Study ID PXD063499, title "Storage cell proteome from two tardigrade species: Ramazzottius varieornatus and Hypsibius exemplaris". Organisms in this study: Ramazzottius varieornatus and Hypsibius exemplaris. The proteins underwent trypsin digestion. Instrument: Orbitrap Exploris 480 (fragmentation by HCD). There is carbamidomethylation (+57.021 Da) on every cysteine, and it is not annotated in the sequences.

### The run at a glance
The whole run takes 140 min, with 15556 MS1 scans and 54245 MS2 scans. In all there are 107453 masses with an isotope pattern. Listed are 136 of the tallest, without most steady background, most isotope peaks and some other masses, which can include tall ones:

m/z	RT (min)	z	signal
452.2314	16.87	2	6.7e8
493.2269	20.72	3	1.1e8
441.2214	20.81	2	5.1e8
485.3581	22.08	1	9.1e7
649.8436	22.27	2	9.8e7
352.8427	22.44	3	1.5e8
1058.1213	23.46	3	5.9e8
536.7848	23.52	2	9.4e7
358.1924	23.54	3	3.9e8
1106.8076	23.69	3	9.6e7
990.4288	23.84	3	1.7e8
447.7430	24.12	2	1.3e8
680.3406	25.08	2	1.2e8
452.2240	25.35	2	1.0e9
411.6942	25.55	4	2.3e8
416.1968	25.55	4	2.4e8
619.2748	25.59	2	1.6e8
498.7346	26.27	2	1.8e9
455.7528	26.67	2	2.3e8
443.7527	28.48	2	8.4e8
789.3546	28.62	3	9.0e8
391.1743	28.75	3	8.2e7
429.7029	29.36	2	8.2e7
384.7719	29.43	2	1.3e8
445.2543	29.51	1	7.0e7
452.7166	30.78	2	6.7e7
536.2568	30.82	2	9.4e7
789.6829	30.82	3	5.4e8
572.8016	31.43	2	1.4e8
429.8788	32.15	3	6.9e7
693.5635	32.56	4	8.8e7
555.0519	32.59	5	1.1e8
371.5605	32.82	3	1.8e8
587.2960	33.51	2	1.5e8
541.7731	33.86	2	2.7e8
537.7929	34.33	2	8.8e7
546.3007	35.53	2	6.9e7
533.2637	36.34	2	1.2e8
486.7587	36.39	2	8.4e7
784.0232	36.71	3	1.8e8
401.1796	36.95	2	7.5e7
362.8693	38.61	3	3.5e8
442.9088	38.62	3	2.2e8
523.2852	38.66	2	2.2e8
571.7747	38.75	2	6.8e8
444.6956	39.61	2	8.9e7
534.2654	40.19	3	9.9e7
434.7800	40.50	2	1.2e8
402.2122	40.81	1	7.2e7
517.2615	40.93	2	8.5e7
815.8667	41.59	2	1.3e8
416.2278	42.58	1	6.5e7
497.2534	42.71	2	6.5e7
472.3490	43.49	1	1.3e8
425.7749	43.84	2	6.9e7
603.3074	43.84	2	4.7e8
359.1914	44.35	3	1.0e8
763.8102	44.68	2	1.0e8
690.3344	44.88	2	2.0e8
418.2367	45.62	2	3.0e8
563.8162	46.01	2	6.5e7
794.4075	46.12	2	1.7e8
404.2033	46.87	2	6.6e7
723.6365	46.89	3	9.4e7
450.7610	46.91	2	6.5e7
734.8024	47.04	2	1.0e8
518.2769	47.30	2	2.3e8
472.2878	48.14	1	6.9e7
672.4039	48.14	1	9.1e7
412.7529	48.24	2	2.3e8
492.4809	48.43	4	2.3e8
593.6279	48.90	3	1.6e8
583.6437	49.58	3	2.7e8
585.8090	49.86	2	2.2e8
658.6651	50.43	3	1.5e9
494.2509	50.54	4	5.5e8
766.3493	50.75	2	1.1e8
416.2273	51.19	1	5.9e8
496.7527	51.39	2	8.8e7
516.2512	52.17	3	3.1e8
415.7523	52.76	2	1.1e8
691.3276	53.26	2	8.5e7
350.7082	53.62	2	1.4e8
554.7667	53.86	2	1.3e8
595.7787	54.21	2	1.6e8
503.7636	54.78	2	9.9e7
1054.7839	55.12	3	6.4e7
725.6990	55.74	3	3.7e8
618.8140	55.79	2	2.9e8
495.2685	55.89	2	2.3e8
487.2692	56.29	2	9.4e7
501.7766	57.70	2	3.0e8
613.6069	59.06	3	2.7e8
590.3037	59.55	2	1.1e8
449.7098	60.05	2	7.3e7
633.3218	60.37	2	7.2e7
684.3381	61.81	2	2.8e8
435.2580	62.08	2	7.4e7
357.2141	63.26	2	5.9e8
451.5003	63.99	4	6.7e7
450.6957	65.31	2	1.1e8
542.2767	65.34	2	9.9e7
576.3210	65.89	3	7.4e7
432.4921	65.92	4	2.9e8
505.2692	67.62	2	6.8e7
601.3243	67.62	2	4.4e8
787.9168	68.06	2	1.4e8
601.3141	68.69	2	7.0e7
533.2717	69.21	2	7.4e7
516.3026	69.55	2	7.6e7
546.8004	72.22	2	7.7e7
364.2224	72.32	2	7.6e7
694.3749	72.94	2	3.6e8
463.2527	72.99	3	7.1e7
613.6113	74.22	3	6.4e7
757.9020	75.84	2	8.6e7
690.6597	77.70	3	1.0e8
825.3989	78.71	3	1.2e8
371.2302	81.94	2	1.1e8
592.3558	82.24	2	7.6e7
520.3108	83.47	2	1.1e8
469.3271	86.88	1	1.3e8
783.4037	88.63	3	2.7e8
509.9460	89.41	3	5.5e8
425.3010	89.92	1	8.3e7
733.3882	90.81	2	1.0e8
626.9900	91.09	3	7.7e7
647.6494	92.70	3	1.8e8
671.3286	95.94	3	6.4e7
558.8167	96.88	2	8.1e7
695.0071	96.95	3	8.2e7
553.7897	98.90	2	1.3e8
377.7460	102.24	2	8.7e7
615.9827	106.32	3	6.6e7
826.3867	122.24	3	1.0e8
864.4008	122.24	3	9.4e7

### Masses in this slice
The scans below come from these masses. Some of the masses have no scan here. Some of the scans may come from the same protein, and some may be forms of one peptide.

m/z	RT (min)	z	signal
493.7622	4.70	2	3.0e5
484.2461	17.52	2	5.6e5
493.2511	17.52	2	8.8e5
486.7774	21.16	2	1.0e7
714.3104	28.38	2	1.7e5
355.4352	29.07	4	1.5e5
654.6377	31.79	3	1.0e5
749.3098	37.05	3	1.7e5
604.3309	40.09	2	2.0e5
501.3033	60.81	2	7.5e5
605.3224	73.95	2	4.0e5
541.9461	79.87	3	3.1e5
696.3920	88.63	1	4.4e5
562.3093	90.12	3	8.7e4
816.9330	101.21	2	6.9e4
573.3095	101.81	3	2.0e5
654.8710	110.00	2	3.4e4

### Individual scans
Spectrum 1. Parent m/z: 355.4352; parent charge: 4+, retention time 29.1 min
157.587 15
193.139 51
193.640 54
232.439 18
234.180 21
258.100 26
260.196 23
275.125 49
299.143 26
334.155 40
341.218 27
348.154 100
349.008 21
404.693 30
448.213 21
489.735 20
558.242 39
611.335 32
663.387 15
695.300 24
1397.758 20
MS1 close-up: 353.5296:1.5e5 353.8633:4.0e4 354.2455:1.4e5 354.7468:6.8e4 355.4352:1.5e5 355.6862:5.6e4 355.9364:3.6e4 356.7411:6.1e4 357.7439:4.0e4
What each peak is: 260.196: y2 | 611.335: y5 | 275.125: b2 | 558.242: b5 | 695.300: b6 | 348.154: b6 2+ | 232.439: b6 3+ | 404.693: b7 2+ | 448.213: b8 2+ | 299.143: b8 3+ | 489.735: b9-H2O 2+
Possible peptides: {"HHGPEHLSTYLK": "confident"}
From: Large ribosomal subunit protein eL21 (RvY_17831-1, A0A1D1W469)

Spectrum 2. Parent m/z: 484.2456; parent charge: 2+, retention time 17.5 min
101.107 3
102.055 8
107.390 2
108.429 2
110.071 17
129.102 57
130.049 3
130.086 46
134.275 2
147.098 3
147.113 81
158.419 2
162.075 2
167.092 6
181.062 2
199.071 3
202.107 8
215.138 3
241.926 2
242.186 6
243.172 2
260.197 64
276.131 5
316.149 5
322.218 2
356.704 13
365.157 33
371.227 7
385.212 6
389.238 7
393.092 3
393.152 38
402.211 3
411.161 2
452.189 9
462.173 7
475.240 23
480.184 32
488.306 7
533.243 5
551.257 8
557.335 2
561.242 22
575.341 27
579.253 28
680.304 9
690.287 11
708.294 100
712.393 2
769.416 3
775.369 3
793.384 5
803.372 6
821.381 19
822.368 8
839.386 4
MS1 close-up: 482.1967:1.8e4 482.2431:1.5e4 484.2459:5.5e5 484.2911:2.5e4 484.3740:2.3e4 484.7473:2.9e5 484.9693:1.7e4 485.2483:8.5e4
What each peak is: 147.113: y1 | 260.197: y2 | 389.238: y3 | 488.306: y4 | 575.341: y5 | 712.393: y6 | 356.704: y6 2+ | 769.416: y7 | 385.212: y7 2+ | 199.071: b2 | 393.152: b4 | 480.184: b5 | 579.253: b6 | 708.294: b7 | 821.381: b8 | 129.102: y1-H2O | 130.086: y1-NH3 | 242.186: y2-H2O | 243.172: y2-NH3 | 371.227: y3-H2O | 557.335: y5-H2O | 181.062: b2-H2O | 462.173: b5-H2O | 561.242: b6-H2O | 690.287: b7-H2O | 803.372: b8-H2O | 102.055: a1 | 365.157: a4 | 452.189: a5 | 551.257: a6 | 680.304: a7 | 793.384: a8 | 475.240: precursor-H2O 2+ | 316.149: int SVE | 101.107: K immonium | 110.071: H immonium
Possible peptides: {"ES(-18.01)GHSVELK": "tentative", "E(-18.01)SGHSVELK": "tentative"}
Localization is not certain.
From: Large ribosomal subunit protein eL21 (RvY_17831-1, A0A1D1W469)

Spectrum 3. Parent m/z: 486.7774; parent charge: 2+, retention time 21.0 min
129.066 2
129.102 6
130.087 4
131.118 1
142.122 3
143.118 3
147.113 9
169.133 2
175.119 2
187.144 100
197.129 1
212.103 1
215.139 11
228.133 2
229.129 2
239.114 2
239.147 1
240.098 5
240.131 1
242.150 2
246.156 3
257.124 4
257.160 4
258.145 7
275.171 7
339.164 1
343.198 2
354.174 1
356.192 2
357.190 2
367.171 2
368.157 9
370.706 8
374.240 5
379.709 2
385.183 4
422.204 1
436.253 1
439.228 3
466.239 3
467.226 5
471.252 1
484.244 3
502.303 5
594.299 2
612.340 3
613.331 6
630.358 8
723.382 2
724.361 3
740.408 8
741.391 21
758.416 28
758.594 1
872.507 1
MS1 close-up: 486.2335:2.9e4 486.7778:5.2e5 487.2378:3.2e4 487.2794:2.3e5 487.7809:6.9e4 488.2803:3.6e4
What each peak is: 147.113: y1 | 275.171: y2 | 374.240: y3 | 502.303: y4 | 630.358: y5 | 758.416: y6 | 379.709: y6 2+ | 436.253: y7 2+ | 215.139: b2 | 343.198: b3 | 471.252: b4 | 129.102: y1-H2O | 130.087: y1-NH3 | 257.160: y2-H2O | 258.145: y2-NH3 | 613.331: y5-NH3 | 741.391: y6-NH3 | 197.129: b2-H2O | 187.144: a2 | 228.133: int QV | 229.129: int QQ-CO | 242.150: int IQ | 257.124: int QQ | 356.192: int QQV | 385.183: int QQQ
Possible peptides: {"TIQQQVQK": "confident"}
From: Uncharacterized protein (RvY_04649, A0A1D1V298)

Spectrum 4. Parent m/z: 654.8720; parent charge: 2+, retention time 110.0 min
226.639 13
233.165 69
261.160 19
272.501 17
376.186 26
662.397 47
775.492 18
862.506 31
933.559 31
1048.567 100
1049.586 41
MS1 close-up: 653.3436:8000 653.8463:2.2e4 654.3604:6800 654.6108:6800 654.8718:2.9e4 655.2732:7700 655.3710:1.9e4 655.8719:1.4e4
What each peak is: 662.397: y5 | 775.492: y6 | 862.506: y7 | 933.559: y8 | 1048.567: y9 | 261.160: b2 | 376.186: b3 | 233.165: a2
Possible peptides: {"FLDASIFLVQR": "confident"}
From: Mitochondrial import inner membrane translocase subunit (RvY_15784-1, A0A1D1VX87)

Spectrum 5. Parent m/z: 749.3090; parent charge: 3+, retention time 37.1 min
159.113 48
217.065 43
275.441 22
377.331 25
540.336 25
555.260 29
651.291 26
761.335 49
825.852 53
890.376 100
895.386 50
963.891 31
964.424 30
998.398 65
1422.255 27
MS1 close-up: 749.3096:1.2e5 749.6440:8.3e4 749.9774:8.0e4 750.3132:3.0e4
What each peak is: 555.260: b8 | 895.386: b11 | 761.335: b17 2+ | 825.852: b18 2+ | 890.376: b19 2+ | 963.891: b20 2+ | 998.398: b21-H2O 2+
Possible peptides: {"APGSGAGGPQDKPGNDDEEM(+15.99)SVD": "fairly confident"}
From: Proteasomal ubiquitin receptor ADRM1 homolog (RvY_15165, A0A1D1VTY1)

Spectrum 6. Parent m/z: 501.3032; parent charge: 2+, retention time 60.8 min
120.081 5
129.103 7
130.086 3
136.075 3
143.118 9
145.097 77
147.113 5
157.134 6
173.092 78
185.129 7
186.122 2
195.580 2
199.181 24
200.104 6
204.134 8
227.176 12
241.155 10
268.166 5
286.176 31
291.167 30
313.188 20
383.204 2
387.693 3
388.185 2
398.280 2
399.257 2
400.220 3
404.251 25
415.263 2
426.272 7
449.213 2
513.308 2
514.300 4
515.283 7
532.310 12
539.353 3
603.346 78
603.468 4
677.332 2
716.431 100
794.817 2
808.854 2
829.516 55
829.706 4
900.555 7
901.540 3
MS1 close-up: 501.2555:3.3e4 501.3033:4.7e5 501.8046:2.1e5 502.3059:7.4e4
What each peak is: 147.113: y1 | 204.134: y2 | 291.167: y3 | 404.251: y4 | 532.310: y5 | 603.346: y6 | 716.431: y7 | 829.516: y8 | 415.263: y8 2+ | 900.555: y9 | 173.092: b2 | 286.176: b3 | 399.257: b4 | 129.103: y1-H2O | 130.086: y1-NH3 | 514.300: y5-H2O | 515.283: y5-NH3 | 268.166: b3-H2O | 145.097: a2 | 157.134: int AI-CO | 185.129: int AI | 199.181: int IL-CO | 200.104: int AQ | 227.176: int IL | 313.188: int LAQ | 400.220: int AQIS | 426.272: int ILAQ
Possible peptides: {"TAILAQISGK": "confident"}
From: 60S ribosomal protein L29 (RvY_05313-1, A0A1D1UXP6)

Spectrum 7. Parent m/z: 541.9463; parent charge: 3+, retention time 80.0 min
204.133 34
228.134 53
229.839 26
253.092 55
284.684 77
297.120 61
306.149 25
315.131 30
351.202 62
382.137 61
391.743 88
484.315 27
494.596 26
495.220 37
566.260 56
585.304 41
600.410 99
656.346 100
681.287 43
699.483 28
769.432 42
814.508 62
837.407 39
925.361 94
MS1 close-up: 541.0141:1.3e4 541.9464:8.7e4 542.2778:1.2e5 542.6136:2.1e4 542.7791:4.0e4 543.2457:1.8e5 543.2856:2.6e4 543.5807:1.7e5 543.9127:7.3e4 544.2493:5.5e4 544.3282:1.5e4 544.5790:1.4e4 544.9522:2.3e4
What each peak is: 600.410: y5 | 699.483: y6 | 814.508: y7 | 253.092: b2 | 382.137: b3 | 495.220: b4 | 566.260: b5 | 681.287: b6 | 925.361: b8 | 484.315: y4-NH3 | 228.134: int VQ
Possible peptides: {"DHELADEDVVQIIK": "confident"}
From: OBG-type G domain-containing protein (RvY_12320-1, A0A1D1VJ48)

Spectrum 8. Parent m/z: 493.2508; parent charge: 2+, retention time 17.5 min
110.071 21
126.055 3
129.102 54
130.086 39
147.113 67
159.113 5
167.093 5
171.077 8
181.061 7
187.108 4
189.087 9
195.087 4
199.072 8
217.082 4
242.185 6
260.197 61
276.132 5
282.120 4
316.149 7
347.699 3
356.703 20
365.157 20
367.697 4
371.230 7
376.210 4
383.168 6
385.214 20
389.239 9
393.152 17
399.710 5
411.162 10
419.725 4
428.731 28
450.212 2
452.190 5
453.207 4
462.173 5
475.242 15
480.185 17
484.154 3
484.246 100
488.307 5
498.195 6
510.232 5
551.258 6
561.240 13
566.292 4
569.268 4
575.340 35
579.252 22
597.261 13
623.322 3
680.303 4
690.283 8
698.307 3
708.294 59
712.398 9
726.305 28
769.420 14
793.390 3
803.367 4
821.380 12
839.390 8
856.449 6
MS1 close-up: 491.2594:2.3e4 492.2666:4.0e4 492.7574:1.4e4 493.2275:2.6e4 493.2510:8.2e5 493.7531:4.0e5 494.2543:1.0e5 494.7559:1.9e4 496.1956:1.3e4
What each peak is: 147.113: y1 | 260.197: y2 | 389.239: y3 | 488.307: y4 | 575.340: y5 | 712.398: y6 | 356.703: y6 2+ | 769.420: y7 | 385.214: y7 2+ | 856.449: y8 | 428.731: y8 2+ | 217.082: b2 | 411.162: b4 | 498.195: b5 | 597.261: b6 | 726.305: b7 | 839.390: b8 | 129.102: y1-H2O | 130.086: y1-NH3 | 242.185: y2-H2O | 371.230: y3-H2O | 347.699: y6-H2O 2+ | 376.210: y7-H2O 2+ | 419.725: y8-H2O 2+ | 199.072: b2-H2O | 393.152: b4-H2O | 480.185: b5-H2O | 579.252: b6-H2O | 708.294: b7-H2O | 821.380: b8-H2O | 189.087: a2 | 383.168: a4 | 569.268: a6 | 698.307: a7 | 484.246: precursor-H2O 2+ | 159.113: int SV-CO | 167.093: int GH-CO | 187.108: int SV | 195.087: int GH | 282.120: int SGH | 316.149: int SVE | 453.207: int HSVE | 110.071: H immonium
Possible peptides: {"ESGHSVELK": "confident"}
From: Large ribosomal subunit protein eL21 (RvY_17831-1, A0A1D1W469)

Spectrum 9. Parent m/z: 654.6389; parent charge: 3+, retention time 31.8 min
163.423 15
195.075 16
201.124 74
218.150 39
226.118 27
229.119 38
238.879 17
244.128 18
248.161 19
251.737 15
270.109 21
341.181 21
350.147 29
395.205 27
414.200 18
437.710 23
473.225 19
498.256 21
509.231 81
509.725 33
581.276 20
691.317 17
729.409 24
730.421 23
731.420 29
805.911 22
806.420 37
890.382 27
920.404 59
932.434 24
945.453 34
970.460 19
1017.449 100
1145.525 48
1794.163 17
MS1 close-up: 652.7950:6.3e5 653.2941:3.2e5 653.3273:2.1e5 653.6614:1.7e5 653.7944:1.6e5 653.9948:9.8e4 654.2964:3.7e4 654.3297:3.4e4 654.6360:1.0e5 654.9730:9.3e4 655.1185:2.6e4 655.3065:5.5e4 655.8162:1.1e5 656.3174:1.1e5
What each peak is: 248.161: y2 | 498.256: y4 | 920.404: y8 | 1017.449: y9 | 509.231: y9 2+ | 1145.525: y11 | 691.317: y13 2+ | 229.119: b2 | 581.276: b5 | 437.710: b8 2+ | 945.453: b9 | 473.225: b9 2+ | 201.124: a2 | 226.118: int GAP | 270.109: int PGD
Possible peptides: {"VEQSHHVGAPGDSYSYTK": "fairly confident"}
From: Uncharacterized protein (RvY_00396-1, A0A1D1UD31)

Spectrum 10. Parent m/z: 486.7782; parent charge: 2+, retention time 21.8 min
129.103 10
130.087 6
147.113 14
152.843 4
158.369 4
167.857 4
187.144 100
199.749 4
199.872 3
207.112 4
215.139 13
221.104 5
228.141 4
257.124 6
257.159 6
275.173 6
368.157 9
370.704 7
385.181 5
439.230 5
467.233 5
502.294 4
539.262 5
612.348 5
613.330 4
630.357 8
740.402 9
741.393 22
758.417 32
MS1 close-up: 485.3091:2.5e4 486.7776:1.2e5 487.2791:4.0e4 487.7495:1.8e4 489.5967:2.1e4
Same precursor as scan 3. The peaks in common include that scan's b2, y1, y2, y4, y5 and y6.
What each peak is: 147.113: y1 | 275.173: y2 | 502.294: y4 | 630.357: y5 | 758.417: y6 | 215.139: b2 | 129.103: y1-H2O | 130.087: y1-NH3 | 257.159: y2-H2O | 613.330: y5-NH3 | 741.393: y6-NH3 | 187.144: a2 | 257.124: int QQ | 385.181: int QQQ
Possible peptides: {"TIQQQVQK": "confident"}
From: Uncharacterized protein (RvY_04649, A0A1D1V298)

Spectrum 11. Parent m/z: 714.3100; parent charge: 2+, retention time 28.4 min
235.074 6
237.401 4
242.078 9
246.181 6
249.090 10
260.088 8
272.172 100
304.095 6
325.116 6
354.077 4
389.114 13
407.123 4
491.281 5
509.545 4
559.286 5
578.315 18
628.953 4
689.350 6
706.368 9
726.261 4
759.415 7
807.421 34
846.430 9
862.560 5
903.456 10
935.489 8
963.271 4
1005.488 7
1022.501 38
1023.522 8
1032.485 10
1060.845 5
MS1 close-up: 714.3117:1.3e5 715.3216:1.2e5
What each peak is: 272.172: y2 | 559.286: y5 | 846.430: y8 | 903.456: y9 | 1032.485: y10 | 249.090: b2
Possible peptides: {"M(+15.99)TM(+15.99)EGSTVTADPR": "fairly confident"}
From: Proteasomal ubiquitin receptor ADRM1 homolog (RvY_15165, A0A1D1VTY1)

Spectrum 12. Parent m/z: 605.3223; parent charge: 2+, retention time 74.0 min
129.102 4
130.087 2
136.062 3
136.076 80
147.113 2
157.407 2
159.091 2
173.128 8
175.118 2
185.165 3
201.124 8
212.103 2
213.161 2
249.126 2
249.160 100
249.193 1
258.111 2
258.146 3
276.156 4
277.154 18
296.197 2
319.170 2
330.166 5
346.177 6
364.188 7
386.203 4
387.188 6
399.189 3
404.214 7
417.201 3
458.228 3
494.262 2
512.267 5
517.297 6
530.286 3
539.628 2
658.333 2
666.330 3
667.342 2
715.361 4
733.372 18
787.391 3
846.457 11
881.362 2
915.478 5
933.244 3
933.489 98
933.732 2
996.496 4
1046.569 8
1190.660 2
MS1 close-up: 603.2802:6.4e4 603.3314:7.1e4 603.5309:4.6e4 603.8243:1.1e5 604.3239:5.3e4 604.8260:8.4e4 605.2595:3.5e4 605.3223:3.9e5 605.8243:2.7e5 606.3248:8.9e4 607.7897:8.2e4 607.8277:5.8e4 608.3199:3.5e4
What each peak is: 147.113: y1 | 276.156: y2 | 404.214: y3 | 517.297: y4 | 733.372: y6 | 846.457: y7 | 933.489: y8 | 1046.569: y9 | 277.154: b2 | 364.188: b3 | 129.102: y1-H2O | 130.087: y1-NH3 | 258.146: y2-H2O | 386.203: y3-H2O | 387.188: y3-NH3 | 715.361: y6-H2O | 915.478: y8-H2O | 346.177: b3-H2O | 249.160: a2 | 173.128: int IS-CO | 201.124: int IS | 330.166: int SLE | 417.201: int SLES | 458.228: int ESLQ | 136.076: Y immonium
Possible peptides: {"YISLESLQEK": "confident"}
From: Uncharacterized protein (RvY_00396-1, A0A1D1UD31)

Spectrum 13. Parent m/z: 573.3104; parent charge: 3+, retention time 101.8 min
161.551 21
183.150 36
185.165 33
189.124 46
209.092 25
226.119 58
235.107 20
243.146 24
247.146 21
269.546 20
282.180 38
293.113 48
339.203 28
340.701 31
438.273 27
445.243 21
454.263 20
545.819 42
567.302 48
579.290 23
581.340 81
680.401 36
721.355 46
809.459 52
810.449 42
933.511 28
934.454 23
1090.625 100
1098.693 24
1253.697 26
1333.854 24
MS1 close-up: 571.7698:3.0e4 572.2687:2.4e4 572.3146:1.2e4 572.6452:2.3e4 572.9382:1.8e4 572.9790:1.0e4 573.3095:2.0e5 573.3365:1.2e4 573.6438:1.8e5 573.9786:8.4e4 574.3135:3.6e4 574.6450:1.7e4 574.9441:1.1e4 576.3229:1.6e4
What each peak is: 189.124: y2 | 243.146: b2 | 581.340: b5 | 680.401: b6 | 809.459: b7 | 1090.625: b10 | 545.819: b10 2+ | 1253.697: b11 | 226.119: b2-NH3 | 445.243: b8-NH3 2+ | 567.302: precursor-H2O 3+ | 235.107: int AY | 247.146: int FV | 282.180: int PLA | 293.113: int YE | 339.203: int PQL | 438.273: int PQLV | 721.355: int PLAYEF
Possible peptides: {"NKPQLVEPLAYEFVA": "confident"}
From: Large ribosomal subunit protein eL21 (RvY_17831-1, A0A1D1W469)

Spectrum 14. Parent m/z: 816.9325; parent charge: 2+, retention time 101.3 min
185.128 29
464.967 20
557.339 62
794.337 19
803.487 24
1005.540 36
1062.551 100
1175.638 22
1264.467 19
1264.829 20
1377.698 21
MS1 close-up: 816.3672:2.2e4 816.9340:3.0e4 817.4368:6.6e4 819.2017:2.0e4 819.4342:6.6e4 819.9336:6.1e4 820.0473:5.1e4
What each peak is: 557.339: y5 | 803.487: y7 | 1005.540: y9 | 1062.551: y10 | 1175.638: y11 | 1377.698: y13 | 185.128: b2
Possible peptides: {"ALADSLGSDFVPTIAR": "fairly confident"}
From: Importin N-terminal domain-containing protein (RvY_07898-1, A0A1D1V3X0)

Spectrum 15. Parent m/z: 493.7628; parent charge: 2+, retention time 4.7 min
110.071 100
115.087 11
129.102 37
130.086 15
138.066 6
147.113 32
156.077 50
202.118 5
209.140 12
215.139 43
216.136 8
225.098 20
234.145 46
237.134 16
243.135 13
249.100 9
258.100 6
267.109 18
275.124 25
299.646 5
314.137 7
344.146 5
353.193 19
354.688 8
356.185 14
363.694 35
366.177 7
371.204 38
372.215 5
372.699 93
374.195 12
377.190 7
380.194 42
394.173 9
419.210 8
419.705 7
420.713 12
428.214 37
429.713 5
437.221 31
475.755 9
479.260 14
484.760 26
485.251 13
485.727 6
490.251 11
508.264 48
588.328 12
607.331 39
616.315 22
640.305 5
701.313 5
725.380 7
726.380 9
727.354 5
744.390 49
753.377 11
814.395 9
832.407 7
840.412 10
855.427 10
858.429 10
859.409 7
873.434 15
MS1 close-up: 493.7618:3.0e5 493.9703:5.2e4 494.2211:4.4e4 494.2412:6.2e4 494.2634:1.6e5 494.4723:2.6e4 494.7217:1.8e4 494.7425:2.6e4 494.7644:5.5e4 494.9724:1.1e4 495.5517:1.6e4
What each peak is: 147.113: y1 | 234.145: y2 | 371.204: y3 | 508.264: y4 | 607.331: y5 | 744.390: y6 | 372.699: y6 2+ | 873.434: y7 | 437.221: y7 2+ | 243.135: b2 | 380.194: b3 | 479.260: b4 | 616.315: b5 | 753.377: b6 | 377.190: b6 2+ | 840.412: b7 | 420.713: b7 2+ | 129.102: y1-H2O | 130.086: y1-NH3 | 216.136: y2-H2O | 353.193: y3-H2O | 490.251: y4-H2O | 726.380: y6-H2O | 363.694: y6-H2O 2+ | 855.427: y7-H2O | 428.214: y7-H2O 2+ | 215.139: a2 | 588.328: a5 | 725.380: a6 | 484.760: precursor-H2O 2+ | 485.251: precursor-NH3 2+ | 209.140: int HV-CO | 225.098: int HS | 237.134: int HV | 249.100: int EH-H2O | 267.109: int EH | 275.124: int HH | 366.177: int EHV | 374.195: int HVH | 110.071: H immonium
Possible peptides: {"IEHVHHSK": "confident"}
From: Large ribosomal subunit protein eL21 (RvY_17831-1, A0A1D1W469)

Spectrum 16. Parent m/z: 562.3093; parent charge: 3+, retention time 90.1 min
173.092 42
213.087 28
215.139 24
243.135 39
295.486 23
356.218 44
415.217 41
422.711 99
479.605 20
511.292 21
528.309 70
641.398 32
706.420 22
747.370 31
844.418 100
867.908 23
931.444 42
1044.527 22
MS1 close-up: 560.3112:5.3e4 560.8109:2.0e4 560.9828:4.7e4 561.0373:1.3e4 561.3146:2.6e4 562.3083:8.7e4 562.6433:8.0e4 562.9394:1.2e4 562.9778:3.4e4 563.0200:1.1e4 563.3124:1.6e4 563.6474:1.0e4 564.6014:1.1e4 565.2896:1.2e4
What each peak is: 747.370: y6 | 844.418: y7 | 422.711: y7 2+ | 931.444: y8 | 1044.527: y9 | 173.092: b2 | 415.217: b4 | 528.309: b5 | 641.398: b6 | 213.087: int PD | 215.139: int LE-CO | 243.135: int LE | 356.218: int LEL
Possible peptides: {"TALELILSPDQTQQK": "confident"}
From: Importin N-terminal domain-containing protein (RvY_07898-1, A0A1D1V3X0)

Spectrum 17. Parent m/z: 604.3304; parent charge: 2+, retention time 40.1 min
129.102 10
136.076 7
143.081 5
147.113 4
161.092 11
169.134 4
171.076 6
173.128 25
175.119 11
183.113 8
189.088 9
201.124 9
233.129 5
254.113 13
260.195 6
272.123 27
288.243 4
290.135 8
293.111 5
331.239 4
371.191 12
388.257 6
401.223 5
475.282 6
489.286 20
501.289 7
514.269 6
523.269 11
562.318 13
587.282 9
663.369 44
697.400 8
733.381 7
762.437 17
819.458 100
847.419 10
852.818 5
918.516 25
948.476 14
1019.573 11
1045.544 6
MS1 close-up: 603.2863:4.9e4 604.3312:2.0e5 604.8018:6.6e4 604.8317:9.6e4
What each peak is: 147.113: y1 | 260.195: y2 | 331.239: y3 | 388.257: y4 | 475.282: y5 | 562.318: y6 | 663.369: y7 | 762.437: y8 | 819.458: y9 | 918.516: y10 | 1019.573: y11 | 189.088: b2 | 290.135: b3 | 733.381: b8 | 948.476: b11 | 129.102: y1-H2O | 401.223: y9-H2O 2+ | 501.289: y11-H2O 2+ | 171.076: b2-H2O | 272.123: b3-H2O | 371.191: b4-H2O | 161.092: a2 | 173.128: int TV-CO | 183.113: int TV-H2O | 201.124: int TV
Possible peptides: {"TSTVGVTSSGALK": "confident"}
From: Uncharacterized protein (RvY_00396-1, A0A1D1UD31)

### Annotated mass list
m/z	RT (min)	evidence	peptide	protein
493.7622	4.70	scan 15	IEHVHHSK	Large ribosomal subunit protein eL21 (A0A1D1W469)
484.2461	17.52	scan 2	ES(-18.01)GHSVELK (site uncertain)	Large ribosomal subunit protein eL21 (A0A1D1W469)
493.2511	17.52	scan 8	ESGHSVELK	Large ribosomal subunit protein eL21 (A0A1D1W469)
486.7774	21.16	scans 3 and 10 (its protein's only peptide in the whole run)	TIQQQVQK	Uncharacterized protein (A0A1D1V298) (rests on one peptide)
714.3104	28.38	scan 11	M(+15.99)TM(+15.99)EGSTVTADPR	Proteasomal ubiquitin receptor ADRM1 homolog (A0A1D1VTY1)
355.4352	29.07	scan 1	HHGPEHLSTYLK	Large ribosomal subunit protein eL21 (A0A1D1W469)
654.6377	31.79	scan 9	VEQSHHVGAPGDSYSYTK	Uncharacterized protein (A0A1D1UD31)
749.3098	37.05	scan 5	APGSGAGGPQDKPGNDDEEM(+15.99)SVD	Proteasomal ubiquitin receptor ADRM1 homolog (A0A1D1VTY1)
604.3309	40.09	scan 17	TSTVGVTSSGALK	Uncharacterized protein (A0A1D1UD31)
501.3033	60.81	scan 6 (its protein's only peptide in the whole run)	TAILAQISGK	60S ribosomal protein L29 (A0A1D1UXP6) (rests on one peptide)
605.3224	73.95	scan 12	YISLESLQEK	Uncharacterized protein (A0A1D1UD31)
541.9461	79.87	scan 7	DHELADEDVVQIIK	OBG-type G domain-containing protein (A0A1D1VJ48)
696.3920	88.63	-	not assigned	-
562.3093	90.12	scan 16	TALELILSPDQTQQK	Importin N-terminal domain-containing protein (A0A1D1V3X0)
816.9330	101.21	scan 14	ALADSLGSDFVPTIAR	Importin N-terminal domain-containing protein (A0A1D1V3X0)
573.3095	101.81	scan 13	NKPQLVEPLAYEFVA	Large ribosomal subunit protein eL21 (A0A1D1W469)
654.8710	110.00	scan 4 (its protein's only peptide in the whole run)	FLDASIFLVQR	Mitochondrial import inner membrane translocase subunit (A0A1D1VX87) (rests on one peptide)

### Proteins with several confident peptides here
- Scans 1, 2, 8, 13 and 15: 4 peptides of Large ribosomal subunit protein eL21 (RvY_17831-1, A0A1D1W469). These scans cover residues 21-32, 93-100, 121-129 and 146-160 of its 160 residues.
- Scans 5 and 11: 2 peptides of Proteasomal ubiquitin receptor ADRM1 homolog (RvY_15165, A0A1D1VTY1). These scans cover residues 72-84 and 425-447 of its 447 residues.
- Scans 9, 12 and 17: 3 peptides of Uncharacterized protein (RvY_00396-1, A0A1D1UD31). These scans cover residues 46-63 and 228-250 of its 287 residues.
- Scans 14 and 16: 2 peptides of Importin N-terminal domain-containing protein (RvY_07898-1, A0A1D1V3X0). These scans cover residues 5-19 and 24-39 of its 885 residues.